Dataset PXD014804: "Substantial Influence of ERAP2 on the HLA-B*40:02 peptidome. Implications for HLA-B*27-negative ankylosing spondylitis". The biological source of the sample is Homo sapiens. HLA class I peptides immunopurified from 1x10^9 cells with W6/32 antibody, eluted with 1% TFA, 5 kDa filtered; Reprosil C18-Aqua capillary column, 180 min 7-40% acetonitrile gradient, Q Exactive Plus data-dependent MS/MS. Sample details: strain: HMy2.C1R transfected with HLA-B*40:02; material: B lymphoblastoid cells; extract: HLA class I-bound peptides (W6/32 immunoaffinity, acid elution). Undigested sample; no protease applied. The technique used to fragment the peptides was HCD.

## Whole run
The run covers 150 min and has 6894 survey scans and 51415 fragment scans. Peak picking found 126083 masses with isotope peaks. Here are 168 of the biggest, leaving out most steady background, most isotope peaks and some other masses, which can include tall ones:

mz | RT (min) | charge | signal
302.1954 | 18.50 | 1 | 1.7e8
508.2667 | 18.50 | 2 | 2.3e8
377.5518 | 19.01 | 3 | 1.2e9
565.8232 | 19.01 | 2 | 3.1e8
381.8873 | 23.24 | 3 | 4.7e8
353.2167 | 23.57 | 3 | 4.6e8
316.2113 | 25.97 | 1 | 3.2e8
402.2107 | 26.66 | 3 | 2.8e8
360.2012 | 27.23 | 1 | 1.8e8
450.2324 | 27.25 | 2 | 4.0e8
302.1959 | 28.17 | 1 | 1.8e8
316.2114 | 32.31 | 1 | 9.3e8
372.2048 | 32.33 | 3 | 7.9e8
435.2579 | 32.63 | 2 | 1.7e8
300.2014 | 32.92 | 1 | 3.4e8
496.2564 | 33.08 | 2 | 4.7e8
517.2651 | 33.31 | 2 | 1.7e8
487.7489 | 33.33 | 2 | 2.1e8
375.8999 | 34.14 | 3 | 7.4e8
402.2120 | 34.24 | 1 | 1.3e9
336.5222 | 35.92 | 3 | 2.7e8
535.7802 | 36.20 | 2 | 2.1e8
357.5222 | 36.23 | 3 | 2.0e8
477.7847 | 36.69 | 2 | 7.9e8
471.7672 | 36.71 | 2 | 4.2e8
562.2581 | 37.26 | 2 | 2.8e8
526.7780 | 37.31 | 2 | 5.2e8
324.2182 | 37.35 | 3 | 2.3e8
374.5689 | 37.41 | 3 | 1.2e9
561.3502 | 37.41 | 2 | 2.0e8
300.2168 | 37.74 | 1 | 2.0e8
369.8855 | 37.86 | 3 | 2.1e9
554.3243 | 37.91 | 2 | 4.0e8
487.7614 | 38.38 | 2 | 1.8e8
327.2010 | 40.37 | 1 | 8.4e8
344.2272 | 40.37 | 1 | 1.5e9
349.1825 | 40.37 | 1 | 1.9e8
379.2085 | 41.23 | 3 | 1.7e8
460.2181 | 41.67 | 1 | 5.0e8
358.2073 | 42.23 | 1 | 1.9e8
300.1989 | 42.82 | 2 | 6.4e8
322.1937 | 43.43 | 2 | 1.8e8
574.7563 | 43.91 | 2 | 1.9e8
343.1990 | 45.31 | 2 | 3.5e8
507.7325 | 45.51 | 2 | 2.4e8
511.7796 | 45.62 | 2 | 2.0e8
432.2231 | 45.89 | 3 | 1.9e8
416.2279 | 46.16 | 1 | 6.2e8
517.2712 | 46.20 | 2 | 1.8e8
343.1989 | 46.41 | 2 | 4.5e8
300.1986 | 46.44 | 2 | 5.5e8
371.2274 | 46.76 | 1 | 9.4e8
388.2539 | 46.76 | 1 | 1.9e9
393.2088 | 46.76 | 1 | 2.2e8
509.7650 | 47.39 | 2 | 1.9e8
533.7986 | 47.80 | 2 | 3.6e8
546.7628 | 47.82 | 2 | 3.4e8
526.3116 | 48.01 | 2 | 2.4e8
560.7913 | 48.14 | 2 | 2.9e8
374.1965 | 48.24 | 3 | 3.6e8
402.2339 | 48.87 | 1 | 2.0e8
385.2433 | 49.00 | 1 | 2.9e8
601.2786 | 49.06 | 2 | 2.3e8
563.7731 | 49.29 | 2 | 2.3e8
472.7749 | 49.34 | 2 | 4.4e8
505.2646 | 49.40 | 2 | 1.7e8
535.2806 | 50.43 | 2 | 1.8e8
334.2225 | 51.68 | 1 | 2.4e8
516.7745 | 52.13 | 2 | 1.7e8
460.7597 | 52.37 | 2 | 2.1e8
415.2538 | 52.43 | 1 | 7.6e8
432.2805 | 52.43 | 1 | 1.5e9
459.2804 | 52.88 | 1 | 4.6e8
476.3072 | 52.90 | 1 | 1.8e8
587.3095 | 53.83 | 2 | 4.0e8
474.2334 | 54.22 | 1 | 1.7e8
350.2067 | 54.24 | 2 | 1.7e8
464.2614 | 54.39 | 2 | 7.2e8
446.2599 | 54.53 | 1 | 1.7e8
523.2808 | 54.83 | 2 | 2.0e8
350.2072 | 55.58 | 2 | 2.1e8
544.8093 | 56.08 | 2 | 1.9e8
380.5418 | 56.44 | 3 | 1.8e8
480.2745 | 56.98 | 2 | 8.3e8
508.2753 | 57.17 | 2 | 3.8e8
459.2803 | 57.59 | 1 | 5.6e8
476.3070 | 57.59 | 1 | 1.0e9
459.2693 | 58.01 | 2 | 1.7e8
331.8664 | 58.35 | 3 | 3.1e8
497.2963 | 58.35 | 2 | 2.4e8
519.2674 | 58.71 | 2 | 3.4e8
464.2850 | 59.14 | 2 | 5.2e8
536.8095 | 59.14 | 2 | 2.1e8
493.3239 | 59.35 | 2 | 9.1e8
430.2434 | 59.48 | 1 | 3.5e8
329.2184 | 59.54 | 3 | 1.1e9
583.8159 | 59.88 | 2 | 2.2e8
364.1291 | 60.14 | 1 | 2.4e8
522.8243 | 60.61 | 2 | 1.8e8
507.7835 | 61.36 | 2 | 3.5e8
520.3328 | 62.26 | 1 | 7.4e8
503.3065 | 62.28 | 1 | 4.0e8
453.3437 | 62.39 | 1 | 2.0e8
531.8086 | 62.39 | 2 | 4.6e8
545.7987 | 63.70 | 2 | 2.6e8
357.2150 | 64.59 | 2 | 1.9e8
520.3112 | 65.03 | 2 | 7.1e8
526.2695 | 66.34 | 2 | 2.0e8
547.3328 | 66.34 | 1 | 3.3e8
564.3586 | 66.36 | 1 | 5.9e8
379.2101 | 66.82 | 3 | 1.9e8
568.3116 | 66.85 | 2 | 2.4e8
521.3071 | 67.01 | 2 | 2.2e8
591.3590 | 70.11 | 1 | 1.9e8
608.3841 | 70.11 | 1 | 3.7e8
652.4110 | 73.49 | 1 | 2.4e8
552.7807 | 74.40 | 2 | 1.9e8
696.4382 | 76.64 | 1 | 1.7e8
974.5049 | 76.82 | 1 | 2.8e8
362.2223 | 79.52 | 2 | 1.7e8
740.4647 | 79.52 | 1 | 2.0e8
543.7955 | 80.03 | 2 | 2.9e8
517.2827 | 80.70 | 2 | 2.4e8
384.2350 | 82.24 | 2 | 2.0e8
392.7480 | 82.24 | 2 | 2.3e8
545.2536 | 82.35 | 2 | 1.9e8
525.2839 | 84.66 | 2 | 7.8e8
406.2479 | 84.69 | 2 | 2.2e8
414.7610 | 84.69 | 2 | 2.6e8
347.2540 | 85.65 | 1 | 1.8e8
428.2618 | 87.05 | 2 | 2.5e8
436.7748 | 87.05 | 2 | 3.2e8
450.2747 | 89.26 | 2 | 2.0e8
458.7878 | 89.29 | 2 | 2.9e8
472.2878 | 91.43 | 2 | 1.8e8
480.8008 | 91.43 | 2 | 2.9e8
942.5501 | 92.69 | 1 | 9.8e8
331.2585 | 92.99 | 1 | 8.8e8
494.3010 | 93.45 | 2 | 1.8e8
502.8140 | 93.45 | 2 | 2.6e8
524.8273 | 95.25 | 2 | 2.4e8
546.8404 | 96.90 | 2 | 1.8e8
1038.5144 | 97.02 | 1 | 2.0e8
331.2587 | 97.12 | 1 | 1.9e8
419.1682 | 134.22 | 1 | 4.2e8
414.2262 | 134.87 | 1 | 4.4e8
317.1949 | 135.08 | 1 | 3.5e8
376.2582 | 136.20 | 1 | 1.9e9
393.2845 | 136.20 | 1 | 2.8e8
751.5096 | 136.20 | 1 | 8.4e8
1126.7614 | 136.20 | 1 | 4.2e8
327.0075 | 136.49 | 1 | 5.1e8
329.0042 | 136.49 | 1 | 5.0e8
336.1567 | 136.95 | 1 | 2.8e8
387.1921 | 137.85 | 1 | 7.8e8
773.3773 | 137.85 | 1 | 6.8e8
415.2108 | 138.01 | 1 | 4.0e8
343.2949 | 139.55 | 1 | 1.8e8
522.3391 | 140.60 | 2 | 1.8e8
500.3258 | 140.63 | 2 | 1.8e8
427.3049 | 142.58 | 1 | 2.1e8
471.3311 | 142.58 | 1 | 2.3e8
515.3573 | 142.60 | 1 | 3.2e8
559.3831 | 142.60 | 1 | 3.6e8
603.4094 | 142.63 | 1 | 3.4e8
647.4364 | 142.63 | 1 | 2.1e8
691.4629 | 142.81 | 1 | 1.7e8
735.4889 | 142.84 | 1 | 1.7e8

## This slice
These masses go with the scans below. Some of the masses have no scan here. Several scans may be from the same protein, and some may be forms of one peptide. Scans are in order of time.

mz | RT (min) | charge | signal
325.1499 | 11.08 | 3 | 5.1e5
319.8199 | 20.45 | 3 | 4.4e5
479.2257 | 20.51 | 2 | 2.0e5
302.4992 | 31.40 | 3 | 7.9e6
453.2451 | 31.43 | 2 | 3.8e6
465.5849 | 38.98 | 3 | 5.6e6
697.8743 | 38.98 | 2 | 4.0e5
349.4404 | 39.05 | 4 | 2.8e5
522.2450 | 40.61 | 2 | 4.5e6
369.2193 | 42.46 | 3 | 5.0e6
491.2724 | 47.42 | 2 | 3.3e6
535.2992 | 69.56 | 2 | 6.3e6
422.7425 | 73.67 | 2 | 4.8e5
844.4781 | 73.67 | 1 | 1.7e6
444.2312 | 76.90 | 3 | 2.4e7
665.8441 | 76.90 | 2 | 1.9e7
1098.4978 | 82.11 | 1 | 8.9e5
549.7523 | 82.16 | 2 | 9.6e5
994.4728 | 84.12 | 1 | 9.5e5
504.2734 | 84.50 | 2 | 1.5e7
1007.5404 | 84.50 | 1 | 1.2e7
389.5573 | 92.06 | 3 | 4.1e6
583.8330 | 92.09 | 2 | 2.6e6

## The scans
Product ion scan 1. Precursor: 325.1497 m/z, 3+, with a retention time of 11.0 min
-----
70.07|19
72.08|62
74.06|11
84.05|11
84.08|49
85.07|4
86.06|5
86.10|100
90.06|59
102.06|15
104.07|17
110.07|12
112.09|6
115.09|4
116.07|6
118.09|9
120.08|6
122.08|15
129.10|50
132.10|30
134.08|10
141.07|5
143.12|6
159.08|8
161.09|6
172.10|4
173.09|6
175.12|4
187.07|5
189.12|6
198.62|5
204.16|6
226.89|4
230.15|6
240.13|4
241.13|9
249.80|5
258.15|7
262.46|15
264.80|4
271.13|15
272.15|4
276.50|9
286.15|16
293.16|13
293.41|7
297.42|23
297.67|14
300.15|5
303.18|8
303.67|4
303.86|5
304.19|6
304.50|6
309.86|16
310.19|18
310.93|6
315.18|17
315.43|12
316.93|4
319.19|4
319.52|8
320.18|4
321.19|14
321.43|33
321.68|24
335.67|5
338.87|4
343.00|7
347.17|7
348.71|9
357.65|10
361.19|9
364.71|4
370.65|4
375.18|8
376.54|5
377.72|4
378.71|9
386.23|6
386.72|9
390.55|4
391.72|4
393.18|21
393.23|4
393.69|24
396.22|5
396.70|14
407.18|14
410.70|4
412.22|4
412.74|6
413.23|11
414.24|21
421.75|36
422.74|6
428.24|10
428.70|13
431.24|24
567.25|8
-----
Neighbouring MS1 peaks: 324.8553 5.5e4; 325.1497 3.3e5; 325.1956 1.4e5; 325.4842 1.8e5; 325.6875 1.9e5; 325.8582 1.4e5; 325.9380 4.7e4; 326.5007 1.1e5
Assignments:
72.08	immonium V
84.05	immonium E-18
84.08	immonium K-17
90.06	y1
102.06	immonium E
110.07	immonium H
159.08	a2
161.09	y2
187.07	b2
357.65	b6(2+)
407.18	b7(2+)
567.25	b5
Plausible peptides: {"GEHDKM[Oxidation]VAA": "tentative, 60%"}
From: SH3KBP1-binding protein 1 (SHKBP1, Q8TBC3), if the peptide is right

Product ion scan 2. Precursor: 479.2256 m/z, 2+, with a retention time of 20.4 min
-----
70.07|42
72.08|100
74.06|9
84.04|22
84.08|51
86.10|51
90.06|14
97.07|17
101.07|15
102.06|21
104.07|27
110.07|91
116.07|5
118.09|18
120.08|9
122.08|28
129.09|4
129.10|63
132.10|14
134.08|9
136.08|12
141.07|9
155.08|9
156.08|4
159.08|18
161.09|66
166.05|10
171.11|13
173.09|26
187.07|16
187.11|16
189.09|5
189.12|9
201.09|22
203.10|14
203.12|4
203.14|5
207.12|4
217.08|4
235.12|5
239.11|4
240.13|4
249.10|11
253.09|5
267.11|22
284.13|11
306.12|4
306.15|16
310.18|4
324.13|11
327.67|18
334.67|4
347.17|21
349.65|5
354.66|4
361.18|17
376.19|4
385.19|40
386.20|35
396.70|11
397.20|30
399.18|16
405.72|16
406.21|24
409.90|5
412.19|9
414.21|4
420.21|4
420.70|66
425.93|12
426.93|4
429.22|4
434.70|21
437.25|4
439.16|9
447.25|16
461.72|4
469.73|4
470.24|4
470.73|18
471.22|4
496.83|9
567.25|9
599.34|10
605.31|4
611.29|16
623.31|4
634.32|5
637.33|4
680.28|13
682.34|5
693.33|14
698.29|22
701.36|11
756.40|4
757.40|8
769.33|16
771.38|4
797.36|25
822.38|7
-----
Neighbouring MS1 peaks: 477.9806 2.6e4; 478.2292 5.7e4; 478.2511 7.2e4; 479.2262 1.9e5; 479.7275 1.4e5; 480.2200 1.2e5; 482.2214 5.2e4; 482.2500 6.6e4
Assignments:
72.08	immonium V
84.04	immonium E-18
84.08	immonium K-17
90.06	y1
102.06	immonium E
110.07	immonium H
159.08	a2
161.09	y2
187.07	b2
284.13	b5(2+)
306.12	b3-18
324.13	b3
349.65	b6(2+)
386.20	y7(2+)
399.18	b7(2+)
434.70	b8(2+)
439.16	b4
567.25	b5
634.32	y6
680.28	b6-18
698.29	b6
771.38	y7
797.36	b7
Plausible peptides: {"GEHDKMVAA": "confident, 99%"}
From: SH3KBP1-binding protein 1 (SHKBP1, Q8TBC3)

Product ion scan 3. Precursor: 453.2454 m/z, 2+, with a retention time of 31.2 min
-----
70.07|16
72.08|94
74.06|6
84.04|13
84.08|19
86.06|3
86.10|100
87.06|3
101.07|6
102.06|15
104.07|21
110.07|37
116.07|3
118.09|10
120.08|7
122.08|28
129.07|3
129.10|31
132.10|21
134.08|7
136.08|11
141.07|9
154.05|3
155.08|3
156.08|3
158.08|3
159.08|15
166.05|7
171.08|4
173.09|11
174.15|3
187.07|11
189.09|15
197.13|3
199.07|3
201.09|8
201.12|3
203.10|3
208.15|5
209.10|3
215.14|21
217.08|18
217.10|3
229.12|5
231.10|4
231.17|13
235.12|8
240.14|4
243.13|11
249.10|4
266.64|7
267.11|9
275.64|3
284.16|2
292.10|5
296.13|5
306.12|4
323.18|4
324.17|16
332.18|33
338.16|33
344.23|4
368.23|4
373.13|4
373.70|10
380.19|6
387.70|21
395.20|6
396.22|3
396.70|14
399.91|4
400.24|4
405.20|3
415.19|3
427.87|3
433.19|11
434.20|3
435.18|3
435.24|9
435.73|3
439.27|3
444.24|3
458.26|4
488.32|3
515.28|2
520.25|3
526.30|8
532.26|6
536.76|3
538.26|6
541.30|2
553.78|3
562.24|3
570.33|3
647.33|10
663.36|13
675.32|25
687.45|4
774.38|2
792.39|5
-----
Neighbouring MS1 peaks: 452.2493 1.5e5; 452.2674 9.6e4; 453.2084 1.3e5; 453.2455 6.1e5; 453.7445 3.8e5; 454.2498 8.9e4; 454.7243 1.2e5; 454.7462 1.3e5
Assignments:
72.08	immonium V
84.04	immonium E-18
86.10	immonium L/I
102.06	immonium E
110.07	immonium H
132.10	y1
141.07	int(SA-18)
159.08	int(SA)
209.10	int(AH)
215.14	a2
231.17	y2
243.13	b2
249.10	int(EH-18)
267.11	int(EH)
296.13	int(HSA)
323.18	y6-18(2+)
332.18	y6(2+)
338.16	b6(2+)
368.23	y3
380.19	b3
387.70	b7(2+)
395.20	int(SAHV)
396.70	y7(2+)
433.19	int(HSAH)
439.27	y4
444.24	parent-18(2+)
520.25	b5-18
526.30	y5
538.26	b5
647.33	a6
663.36	y6
675.32	b6
774.38	b7
792.39	y7
Plausible peptides: {"LEHSAHVL": "confident, 99%"}
From: Poly [ADP-ribose] polymerase 1 (PARP1, P09874)

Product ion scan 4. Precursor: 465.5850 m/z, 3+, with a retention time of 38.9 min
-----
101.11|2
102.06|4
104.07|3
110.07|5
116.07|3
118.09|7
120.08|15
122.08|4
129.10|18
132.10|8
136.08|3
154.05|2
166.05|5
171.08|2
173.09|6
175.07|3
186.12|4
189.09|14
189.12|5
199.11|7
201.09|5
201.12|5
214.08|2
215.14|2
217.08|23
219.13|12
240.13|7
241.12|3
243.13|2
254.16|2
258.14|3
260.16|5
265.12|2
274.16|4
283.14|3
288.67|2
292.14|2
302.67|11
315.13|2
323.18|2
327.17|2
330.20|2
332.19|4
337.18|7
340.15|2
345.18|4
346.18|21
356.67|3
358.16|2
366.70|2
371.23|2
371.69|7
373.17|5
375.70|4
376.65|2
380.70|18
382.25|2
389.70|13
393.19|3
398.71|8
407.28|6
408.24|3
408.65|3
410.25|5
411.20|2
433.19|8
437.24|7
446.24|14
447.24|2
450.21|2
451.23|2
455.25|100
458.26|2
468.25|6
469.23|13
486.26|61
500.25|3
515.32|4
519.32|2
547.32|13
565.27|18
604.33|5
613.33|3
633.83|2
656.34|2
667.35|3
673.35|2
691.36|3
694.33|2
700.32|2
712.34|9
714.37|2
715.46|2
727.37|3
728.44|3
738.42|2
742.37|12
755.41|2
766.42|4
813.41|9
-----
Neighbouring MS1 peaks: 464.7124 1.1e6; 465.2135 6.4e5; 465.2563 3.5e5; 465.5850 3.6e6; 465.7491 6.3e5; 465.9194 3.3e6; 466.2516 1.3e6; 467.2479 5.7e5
Assignments:
101.11	a1
102.06	immonium E
110.07	immonium H
132.10	y1
201.12	y2-18
219.13	y2
240.13	b2-18
241.12	b2-17
258.14	b2
340.15	int(ELD-18)
345.18	y4-18
358.16	int(ELD)
371.23	b3
410.25	int(PRGV)
446.24	y9-18(2+)
455.25	y9(2+)
458.26	a4
468.25	b4-18
469.23	b4-17
486.26	b4
500.25	y5
604.33	int(PRGVHG)
633.83	y12(2+)
656.34	y7
Plausible peptides: {"KELDPRGVHGSSL": "confident, 99%"}
From: SH3KBP1-binding protein 1 (SHKBP1, Q8TBC3)

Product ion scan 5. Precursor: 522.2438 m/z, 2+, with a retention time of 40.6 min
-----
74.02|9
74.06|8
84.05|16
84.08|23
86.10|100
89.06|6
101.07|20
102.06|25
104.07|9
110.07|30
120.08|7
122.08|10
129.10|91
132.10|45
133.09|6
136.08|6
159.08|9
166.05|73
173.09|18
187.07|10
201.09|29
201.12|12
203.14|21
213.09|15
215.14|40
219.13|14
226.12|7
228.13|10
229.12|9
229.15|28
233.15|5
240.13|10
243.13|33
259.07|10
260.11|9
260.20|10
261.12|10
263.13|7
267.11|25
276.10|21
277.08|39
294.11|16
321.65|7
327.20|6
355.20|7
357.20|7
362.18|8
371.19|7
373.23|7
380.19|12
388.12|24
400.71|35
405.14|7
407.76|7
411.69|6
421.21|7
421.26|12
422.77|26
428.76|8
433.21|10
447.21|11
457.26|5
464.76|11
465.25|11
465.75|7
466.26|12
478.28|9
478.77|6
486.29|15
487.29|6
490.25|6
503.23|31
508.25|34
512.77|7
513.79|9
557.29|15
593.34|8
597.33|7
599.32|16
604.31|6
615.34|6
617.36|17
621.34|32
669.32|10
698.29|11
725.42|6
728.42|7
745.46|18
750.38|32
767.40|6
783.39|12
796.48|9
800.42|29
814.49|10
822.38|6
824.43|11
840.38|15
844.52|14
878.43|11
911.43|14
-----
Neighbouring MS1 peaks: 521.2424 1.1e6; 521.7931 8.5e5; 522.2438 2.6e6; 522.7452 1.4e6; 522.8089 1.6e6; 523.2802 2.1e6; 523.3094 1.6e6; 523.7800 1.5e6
Assignments:
84.05	immonium E-18
86.10	immonium L/I
101.07	immonium Q
102.06	immonium E
110.07	immonium H
166.05	y1
267.11	b2
276.10	y2-18
277.08	y2-17
294.11	y2
362.18	b3-18
371.19	int(ELQ)
380.19	b3
405.14	y3-18
490.25	parent-64(2+)
508.25	b4
593.34	a5
604.31	b5-17
621.34	b5
750.38	b6
878.43	b7
Plausible peptides: {"HELQLEQM[Oxidation]": "confident, 99%"}
From: Serine/threonine-protein kinase 10 (STK10, O94804)
Probably co-isolated: AEVKERVTL (2+, m/z 522.81): y1 132.10, b2 201.09, y2 233.15, b5 557.29, y5 617.36, y6 745.46, y7 844.52

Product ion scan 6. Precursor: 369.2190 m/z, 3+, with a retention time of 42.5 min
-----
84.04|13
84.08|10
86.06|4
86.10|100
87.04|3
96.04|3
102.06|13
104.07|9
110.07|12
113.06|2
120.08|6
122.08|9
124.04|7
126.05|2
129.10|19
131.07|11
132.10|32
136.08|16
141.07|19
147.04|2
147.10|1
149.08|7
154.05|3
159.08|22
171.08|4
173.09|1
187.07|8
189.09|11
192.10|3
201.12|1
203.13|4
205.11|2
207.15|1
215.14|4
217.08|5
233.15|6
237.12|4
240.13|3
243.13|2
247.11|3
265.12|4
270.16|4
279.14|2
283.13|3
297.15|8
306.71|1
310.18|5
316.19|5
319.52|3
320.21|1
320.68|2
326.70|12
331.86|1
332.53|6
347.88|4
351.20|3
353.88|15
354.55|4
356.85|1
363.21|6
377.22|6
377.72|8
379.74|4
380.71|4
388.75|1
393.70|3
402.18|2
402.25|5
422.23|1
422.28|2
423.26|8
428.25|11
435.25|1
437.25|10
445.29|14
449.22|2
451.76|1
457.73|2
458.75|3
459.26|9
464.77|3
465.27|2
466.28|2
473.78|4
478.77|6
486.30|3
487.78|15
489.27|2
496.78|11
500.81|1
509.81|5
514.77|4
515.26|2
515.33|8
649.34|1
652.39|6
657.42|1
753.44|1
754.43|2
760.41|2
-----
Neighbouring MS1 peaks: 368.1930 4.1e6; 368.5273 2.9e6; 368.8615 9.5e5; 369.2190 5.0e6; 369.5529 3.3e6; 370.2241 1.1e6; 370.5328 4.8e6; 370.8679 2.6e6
Assignments:
84.04	immonium E-18
84.08	immonium K-17
86.10	immonium L/I
102.06	immonium E
132.10	y1
173.09	b3(2+)
189.09	a2
215.14	y2-18
217.08	b2
233.15	y2
363.21	parent-18(3+)
380.71	b6(2+)
428.25	b7-18(2+)
437.25	b7(2+)
445.29	y7(2+)
478.77	b8-18(2+)
487.78	b8(2+)
500.81	y8-18(2+)
509.81	y8(2+)
760.41	b6
Plausible peptides: {"SEKRMKLTL": "confident, 99%"}
From: Poly [ADP-ribose] polymerase 1 (PARP1, P09874)

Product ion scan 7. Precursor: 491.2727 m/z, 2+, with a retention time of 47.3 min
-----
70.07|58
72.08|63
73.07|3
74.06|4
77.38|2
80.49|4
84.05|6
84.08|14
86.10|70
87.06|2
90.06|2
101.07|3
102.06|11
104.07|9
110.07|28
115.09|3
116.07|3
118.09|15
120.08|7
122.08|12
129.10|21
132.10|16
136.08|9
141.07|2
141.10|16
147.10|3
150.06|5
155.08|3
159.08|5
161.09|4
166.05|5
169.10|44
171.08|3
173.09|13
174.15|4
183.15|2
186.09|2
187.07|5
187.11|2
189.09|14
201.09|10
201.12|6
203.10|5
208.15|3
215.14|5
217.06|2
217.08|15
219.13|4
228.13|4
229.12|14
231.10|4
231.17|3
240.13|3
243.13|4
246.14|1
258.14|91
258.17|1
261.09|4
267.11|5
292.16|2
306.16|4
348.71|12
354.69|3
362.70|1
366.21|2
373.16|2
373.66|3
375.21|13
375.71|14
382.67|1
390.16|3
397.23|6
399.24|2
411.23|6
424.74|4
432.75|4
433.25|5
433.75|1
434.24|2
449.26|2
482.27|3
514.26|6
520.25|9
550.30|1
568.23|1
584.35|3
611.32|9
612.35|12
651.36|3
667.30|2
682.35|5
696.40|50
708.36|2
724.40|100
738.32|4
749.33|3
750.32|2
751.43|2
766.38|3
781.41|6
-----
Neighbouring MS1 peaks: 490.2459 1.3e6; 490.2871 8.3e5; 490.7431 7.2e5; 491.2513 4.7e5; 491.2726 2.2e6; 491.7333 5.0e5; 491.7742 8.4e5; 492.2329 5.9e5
Assignments:
70.07	immonium P
84.05	immonium E-18
86.10	immonium L/I
90.06	y1
102.06	immonium E
161.09	y2
215.14	a2
240.13	y3-18
243.13	b2
258.14	y3
306.16	b5(2+)
362.70	b6(2+)
399.24	b3
411.23	b7(2+)
482.27	parent-18(2+)
514.26	b4
611.32	b5
696.40	a6
724.40	b6
Plausible peptides: {"LERDPIPAA": "confident, 99%"}
From: Integrator complex assembly factor BRAT1 (BRAT1, Q6PJG6)

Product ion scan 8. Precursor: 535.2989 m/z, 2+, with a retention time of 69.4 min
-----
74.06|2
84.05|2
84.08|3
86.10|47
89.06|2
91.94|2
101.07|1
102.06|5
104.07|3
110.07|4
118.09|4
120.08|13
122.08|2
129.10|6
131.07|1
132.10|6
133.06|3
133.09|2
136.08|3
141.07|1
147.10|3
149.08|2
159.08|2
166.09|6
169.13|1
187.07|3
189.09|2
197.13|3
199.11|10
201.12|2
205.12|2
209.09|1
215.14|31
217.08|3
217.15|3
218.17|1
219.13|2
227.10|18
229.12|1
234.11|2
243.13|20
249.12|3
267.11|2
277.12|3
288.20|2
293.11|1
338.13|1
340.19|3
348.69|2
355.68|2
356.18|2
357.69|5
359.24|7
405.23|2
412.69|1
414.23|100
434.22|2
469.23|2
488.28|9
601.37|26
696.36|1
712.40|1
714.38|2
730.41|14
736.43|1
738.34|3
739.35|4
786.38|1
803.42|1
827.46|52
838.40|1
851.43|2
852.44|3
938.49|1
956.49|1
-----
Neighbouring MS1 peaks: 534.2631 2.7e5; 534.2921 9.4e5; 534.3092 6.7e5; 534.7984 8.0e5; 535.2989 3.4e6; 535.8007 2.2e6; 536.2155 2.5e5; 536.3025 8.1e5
Assignments:
84.05	immonium E-18
86.10	immonium L/I
102.06	immonium E
132.10	y1
199.11	int(EP-28)
209.09	int(EP-18)
215.14	a2
227.10	int(EP)
243.13	b2
288.20	y2
340.19	b3
359.24	y3
405.23	y7-18(2+)
414.23	y7(2+)
469.23	b4
488.28	y4
601.37	y5
696.36	int(PELEAR)
712.40	y6-18
730.41	y6
827.46	y7
938.49	b8
956.49	y8
Plausible peptides: {"LEPELEARL": "confident, 99%"}
From: Dolichyl-diphosphooligosaccharide--protein glycosyltransferase subunit 1 (RPN1, P04843)

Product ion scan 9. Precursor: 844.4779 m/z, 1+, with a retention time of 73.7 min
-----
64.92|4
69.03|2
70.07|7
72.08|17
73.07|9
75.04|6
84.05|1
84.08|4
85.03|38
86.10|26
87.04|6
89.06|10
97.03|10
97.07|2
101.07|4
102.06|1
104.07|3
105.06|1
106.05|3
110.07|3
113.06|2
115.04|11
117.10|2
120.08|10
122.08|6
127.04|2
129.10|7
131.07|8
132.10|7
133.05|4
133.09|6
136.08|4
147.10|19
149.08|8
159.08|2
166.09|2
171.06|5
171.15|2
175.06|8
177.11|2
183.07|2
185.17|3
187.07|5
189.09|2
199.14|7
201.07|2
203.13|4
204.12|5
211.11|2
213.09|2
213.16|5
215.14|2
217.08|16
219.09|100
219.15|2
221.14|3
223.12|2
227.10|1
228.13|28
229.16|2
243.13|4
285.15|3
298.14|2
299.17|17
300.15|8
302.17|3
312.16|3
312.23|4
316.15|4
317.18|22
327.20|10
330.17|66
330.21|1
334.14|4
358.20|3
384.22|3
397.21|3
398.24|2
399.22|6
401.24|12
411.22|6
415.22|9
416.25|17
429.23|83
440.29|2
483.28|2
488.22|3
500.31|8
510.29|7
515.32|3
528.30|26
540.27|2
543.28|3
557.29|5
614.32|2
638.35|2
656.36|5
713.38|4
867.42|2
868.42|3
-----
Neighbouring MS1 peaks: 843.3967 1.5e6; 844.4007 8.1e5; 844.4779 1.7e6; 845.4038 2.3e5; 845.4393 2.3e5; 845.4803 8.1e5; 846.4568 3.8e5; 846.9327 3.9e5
Assignments:
72.08	immonium V
84.05	immonium E-18
86.10	immonium L/I
101.07	immonium Q
102.06	immonium E
132.10	y1
189.09	a2
217.08	b2
285.15	int(VQG)
299.17	y3-18
302.17	a3
312.23	int(IVV)
317.18	y3
327.20	int(VVQ)
330.17	b3
398.24	y4-18
399.22	y4-17
401.24	a4
411.22	b4-18
416.25	y4
429.23	b4
440.29	int(IVVQ)
500.31	a5
510.29	b5-18
515.32	y5
528.30	b5
638.35	b6-18
656.36	b6
713.38	b7
Plausible peptides: {"SEIVVQGL": "confident, 99%"}
From: Protein arginine N-methyltransferase 6 (PRMT6, Q96LA8)

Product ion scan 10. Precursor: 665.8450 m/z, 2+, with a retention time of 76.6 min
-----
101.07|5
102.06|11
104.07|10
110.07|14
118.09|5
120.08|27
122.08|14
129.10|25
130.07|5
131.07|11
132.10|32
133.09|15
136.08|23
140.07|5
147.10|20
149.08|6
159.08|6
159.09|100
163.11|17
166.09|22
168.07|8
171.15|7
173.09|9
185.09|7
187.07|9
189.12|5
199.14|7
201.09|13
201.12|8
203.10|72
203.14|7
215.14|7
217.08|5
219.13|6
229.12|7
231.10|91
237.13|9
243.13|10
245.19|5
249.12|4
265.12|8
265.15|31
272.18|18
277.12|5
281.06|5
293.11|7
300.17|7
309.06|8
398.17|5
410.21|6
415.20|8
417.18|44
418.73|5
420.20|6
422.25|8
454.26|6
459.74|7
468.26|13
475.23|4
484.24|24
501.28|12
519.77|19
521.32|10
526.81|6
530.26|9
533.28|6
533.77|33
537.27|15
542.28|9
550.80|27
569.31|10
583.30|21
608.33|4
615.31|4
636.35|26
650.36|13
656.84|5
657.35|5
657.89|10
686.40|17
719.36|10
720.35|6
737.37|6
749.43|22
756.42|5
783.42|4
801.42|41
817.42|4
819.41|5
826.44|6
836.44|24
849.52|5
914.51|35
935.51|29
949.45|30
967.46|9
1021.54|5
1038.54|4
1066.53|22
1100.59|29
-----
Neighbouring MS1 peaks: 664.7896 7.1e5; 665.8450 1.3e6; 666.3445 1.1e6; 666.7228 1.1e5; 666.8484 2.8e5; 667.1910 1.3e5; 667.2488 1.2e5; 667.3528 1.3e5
Assignments:
102.06	immonium E
110.07	immonium H
120.08	immonium F
159.09	immonium W
166.09	y1
171.15	int(VV-28)
199.14	int(VV)
201.12	int(LD-28)
203.10	a2
229.12	int(LD)
231.10	b2
237.13	int(HV)
265.15	y2
272.18	int(WL-28)
300.17	int(WL)
415.20	int(WLD)
417.18	b3
422.25	int(GKHV)
475.23	b8-18(2+)
484.24	b8(2+)
501.28	y4
530.26	b4
533.77	b9(2+)
542.28	y9-17(2+)
550.80	y9(2+)
583.30	b10(2+)
615.31	y10(2+)
656.84	parent-18(2+)
686.40	y6
783.42	y7-18
801.42	y7
914.51	y8
949.45	b8-18
967.46	b8
1038.54	a9
1066.53	b9
1100.59	y9
Plausible peptides: {"TEWLDGKHVVF": "confident, 99%"}
From: Peptidyl-prolyl cis-trans isomerase A (PPIA, P62937)

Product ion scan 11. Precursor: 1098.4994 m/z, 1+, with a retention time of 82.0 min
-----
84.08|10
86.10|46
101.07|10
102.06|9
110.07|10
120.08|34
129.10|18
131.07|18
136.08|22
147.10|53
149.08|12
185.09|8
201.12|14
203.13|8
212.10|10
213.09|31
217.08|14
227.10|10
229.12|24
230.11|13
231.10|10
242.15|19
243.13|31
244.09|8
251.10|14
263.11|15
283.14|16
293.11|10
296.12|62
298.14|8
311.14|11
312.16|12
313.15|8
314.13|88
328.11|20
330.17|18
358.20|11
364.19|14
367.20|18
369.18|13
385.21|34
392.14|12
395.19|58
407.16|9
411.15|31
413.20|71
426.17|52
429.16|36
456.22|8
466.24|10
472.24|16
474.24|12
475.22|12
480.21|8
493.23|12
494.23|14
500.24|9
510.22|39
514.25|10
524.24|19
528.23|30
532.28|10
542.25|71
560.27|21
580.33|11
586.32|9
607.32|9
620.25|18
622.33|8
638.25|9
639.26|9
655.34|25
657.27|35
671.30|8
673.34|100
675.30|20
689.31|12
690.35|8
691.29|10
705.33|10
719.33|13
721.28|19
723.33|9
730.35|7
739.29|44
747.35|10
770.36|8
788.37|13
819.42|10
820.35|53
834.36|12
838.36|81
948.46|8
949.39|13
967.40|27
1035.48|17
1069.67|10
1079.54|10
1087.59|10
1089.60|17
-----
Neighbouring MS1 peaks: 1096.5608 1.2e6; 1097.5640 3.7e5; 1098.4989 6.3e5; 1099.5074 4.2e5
Assignments:
86.10	immonium L/I
102.06	immonium E
120.08	immonium F
136.08	immonium Y
243.13	y2-18
283.14	a2
296.12	int(PDT-18)
311.14	b2
312.16	int(TVE-18)
314.13	int(PDT)
328.11	int(DPD)
330.17	int(TVE)
413.20	int(PDTV)
426.17	b3
429.16	int(DPDT)
542.25	int(PDTVE)
638.25	b5
673.34	y6
721.28	b6-18
739.29	b6
770.36	y7-18
788.37	y7
820.35	b7-18
838.36	b7
949.39	b8-18
967.40	b8
Plausible peptides: {"FYDPDTVEL": "fairly confident, 90%"}
From: Protein C-mannosyl-transferase DPY19L3 (DPY19L3, Q6ZPD9) (or a close relative)

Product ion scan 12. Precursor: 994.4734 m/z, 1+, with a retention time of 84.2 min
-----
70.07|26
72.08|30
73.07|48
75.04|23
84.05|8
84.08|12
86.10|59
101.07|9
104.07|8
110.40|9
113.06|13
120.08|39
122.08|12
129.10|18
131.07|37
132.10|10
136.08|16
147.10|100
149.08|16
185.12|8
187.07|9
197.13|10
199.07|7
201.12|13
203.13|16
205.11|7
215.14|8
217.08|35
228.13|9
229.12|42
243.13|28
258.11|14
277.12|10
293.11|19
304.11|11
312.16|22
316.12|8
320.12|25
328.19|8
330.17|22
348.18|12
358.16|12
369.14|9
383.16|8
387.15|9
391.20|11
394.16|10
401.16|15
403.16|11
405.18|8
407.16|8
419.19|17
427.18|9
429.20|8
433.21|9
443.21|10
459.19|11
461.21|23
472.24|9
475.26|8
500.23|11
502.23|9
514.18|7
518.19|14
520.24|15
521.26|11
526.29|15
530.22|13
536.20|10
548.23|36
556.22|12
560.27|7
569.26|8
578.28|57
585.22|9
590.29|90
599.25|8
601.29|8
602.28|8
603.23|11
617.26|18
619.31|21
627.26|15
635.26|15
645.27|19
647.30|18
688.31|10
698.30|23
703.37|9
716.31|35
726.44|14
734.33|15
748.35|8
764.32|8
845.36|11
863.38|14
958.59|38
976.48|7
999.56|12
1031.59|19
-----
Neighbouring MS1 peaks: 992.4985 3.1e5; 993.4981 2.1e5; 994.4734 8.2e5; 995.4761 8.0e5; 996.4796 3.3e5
Assignments:
72.08	immonium V
84.05	immonium E-18
86.10	immonium L/I
120.08	immonium F
132.10	y1
201.12	a2
229.12	b2
243.13	y2-18
328.19	b3
330.17	y3-18
348.18	y3
443.21	b4
472.24	a5
500.23	b5
619.31	a6
647.30	b6
716.31	b7-18
734.33	b7
748.35	y7-18
845.36	b8-18
863.38	b8
Plausible peptides: {"VEVDGFSEL": "confident, 99%"}
From: Poly [ADP-ribose] polymerase 1 (PARP1, P09874)

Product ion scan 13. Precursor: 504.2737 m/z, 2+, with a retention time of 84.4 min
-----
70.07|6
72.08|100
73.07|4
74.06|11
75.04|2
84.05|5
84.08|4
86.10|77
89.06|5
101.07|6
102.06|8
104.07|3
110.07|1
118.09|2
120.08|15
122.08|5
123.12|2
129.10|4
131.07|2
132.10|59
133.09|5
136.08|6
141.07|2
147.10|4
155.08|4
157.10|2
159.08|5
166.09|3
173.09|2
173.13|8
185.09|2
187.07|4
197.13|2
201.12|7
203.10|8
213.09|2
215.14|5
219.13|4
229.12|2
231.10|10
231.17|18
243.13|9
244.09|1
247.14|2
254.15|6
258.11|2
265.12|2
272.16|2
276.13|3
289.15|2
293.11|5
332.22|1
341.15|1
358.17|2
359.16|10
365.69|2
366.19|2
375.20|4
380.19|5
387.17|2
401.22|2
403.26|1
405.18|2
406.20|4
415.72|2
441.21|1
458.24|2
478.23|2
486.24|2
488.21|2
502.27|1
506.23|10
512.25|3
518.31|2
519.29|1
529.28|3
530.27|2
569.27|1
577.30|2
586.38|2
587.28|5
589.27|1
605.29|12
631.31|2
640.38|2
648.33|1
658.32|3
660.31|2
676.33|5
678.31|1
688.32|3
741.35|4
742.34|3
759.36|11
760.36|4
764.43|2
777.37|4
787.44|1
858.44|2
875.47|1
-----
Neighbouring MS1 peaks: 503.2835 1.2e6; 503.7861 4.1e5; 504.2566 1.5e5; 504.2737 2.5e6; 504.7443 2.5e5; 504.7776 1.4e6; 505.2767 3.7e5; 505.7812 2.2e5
Assignments:
72.08	immonium V
74.06	a1
84.05	immonium E-18
86.10	immonium L/I
101.07	immonium Q
102.06	immonium E
120.08	immonium F
132.10	y1
155.08	int(AT-18)
173.09	int(AT)
173.13	int(TV-28)
201.12	int(TV)
203.10	a2
213.09	b2-18
231.10	b2
231.17	y2
247.14	int(FV)
254.15	int(VAT-18)
258.11	int(EQ)
272.16	int(VAT)
276.13	int(QF)
332.22	y3
341.15	b3-18
359.16	b3
375.20	int(QFV)
387.17	int(EQF-18)
403.26	y4
405.18	int(EQF)
478.23	a4
488.21	b4-18
506.23	b4
577.30	a5
587.28	b5-18
605.29	b5
648.33	a6
658.32	b6-18
676.33	b6
759.36	b7-18
760.36	b7-17
777.37	b7
858.44	b8-18
Plausible peptides: {"TEQFVATVL": "confident, 99%"}
From: Integrator complex assembly factor BRAT1 (BRAT1, Q6PJG6)

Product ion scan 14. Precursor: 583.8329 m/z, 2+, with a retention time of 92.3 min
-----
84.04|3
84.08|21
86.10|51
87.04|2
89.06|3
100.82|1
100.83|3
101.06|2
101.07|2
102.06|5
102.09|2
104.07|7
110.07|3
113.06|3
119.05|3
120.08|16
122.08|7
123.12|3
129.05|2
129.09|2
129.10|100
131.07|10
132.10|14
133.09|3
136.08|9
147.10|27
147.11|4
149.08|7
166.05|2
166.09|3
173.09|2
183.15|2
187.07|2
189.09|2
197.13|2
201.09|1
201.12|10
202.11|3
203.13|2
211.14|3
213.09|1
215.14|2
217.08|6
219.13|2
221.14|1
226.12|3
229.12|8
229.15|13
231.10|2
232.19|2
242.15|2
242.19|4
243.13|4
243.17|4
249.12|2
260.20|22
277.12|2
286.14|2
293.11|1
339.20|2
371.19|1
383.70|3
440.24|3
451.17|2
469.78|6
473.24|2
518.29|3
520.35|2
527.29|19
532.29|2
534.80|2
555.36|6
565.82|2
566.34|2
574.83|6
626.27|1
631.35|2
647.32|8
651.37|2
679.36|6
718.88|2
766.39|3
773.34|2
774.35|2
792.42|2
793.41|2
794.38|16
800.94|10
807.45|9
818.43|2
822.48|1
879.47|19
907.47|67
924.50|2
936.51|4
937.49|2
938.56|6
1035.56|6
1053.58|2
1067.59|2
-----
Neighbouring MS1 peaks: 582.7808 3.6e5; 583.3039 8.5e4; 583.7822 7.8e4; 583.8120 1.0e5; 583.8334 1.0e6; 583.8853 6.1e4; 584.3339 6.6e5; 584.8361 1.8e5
Assignments:
84.04	immonium E-18
84.08	immonium K-17
86.10	immonium L/I
102.06	immonium E
120.08	immonium F
132.10	y1
201.12	a2
229.12	b2
242.19	y2-18
243.17	y2-17
260.20	y2
469.78	y7(2+)
518.29	b8(2+)
520.35	y4
532.29	b4
574.83	parent-18(2+)
647.32	b5
766.39	a6
794.38	b6
879.47	a7
907.47	b7
938.56	y7
1035.56	b8
1067.59	y8
Plausible peptides: {"VEFRDFLKI": "confident, 99%"}
From: Serine/threonine-protein kinase 10 (STK10, O94804)

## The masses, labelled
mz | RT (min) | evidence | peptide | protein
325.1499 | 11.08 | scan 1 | GEHDKM[Oxidation]VAA (uncertain) | SHKBP1, if the peptide is right
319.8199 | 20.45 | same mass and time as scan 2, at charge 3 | GEHDKMVAA | SHKBP1
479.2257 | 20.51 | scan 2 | GEHDKMVAA | SHKBP1
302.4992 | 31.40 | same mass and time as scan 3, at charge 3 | LEHSAHVL | PARP1
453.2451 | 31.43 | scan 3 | LEHSAHVL | PARP1
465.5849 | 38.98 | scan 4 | KELDPRGVHGSSL | SHKBP1
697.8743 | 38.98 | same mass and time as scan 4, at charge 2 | KELDPRGVHGSSL | SHKBP1
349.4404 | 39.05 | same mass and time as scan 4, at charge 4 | KELDPRGVHGSSL | SHKBP1
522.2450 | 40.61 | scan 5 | HELQLEQM[Oxidation] | STK10
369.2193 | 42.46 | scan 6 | SEKRMKLTL | PARP1
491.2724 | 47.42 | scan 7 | LERDPIPAA | BRAT1
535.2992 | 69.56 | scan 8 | LEPELEARL | RPN1
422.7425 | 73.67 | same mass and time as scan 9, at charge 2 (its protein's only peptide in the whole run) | SEIVVQGL | PRMT6 (rests on one peptide)
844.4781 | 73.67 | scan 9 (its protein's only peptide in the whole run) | SEIVVQGL | PRMT6 (rests on one peptide)
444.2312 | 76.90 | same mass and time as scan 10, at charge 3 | TEWLDGKHVVF | PPIA
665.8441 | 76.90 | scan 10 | TEWLDGKHVVF | PPIA
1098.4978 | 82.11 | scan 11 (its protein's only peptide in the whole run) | FYDPDTVEL | DPY19L3 (or a close relative) (rests on one peptide)
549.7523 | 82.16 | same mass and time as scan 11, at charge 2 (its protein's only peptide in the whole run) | FYDPDTVEL | DPY19L3 (or a close relative) (rests on one peptide)
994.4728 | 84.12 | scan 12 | VEVDGFSEL | PARP1
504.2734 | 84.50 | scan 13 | TEQFVATVL | BRAT1
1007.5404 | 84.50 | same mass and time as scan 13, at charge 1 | TEQFVATVL | BRAT1
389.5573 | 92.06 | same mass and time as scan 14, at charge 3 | VEFRDFLKI | STK10
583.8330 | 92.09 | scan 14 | VEFRDFLKI | STK10

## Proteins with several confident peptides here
- Scans 2 and 4: 2 peptides of SH3KBP1-binding protein 1 (SHKBP1, Q8TBC3). These scans cover residues 82-94 and 253-261 of its 707 residues. Scan 1 may belong here too.
- Scans 3, 6 and 12: 3 peptides of Poly [ADP-ribose] polymerase 1 (PARP1, P09874). These scans cover residues 69-77, 519-527 and 539-546 of its 1014 residues.
- Scans 5 and 14: 2 peptides of Serine/threonine-protein kinase 10 (STK10, O94804). These scans cover residues 265-273 and 587-594 of its 968 residues.
- Scans 7 and 13: 2 peptides of Integrator complex assembly factor BRAT1 (BRAT1, Q6PJG6). These scans cover residues 248-256 and 631-639 of its 821 residues.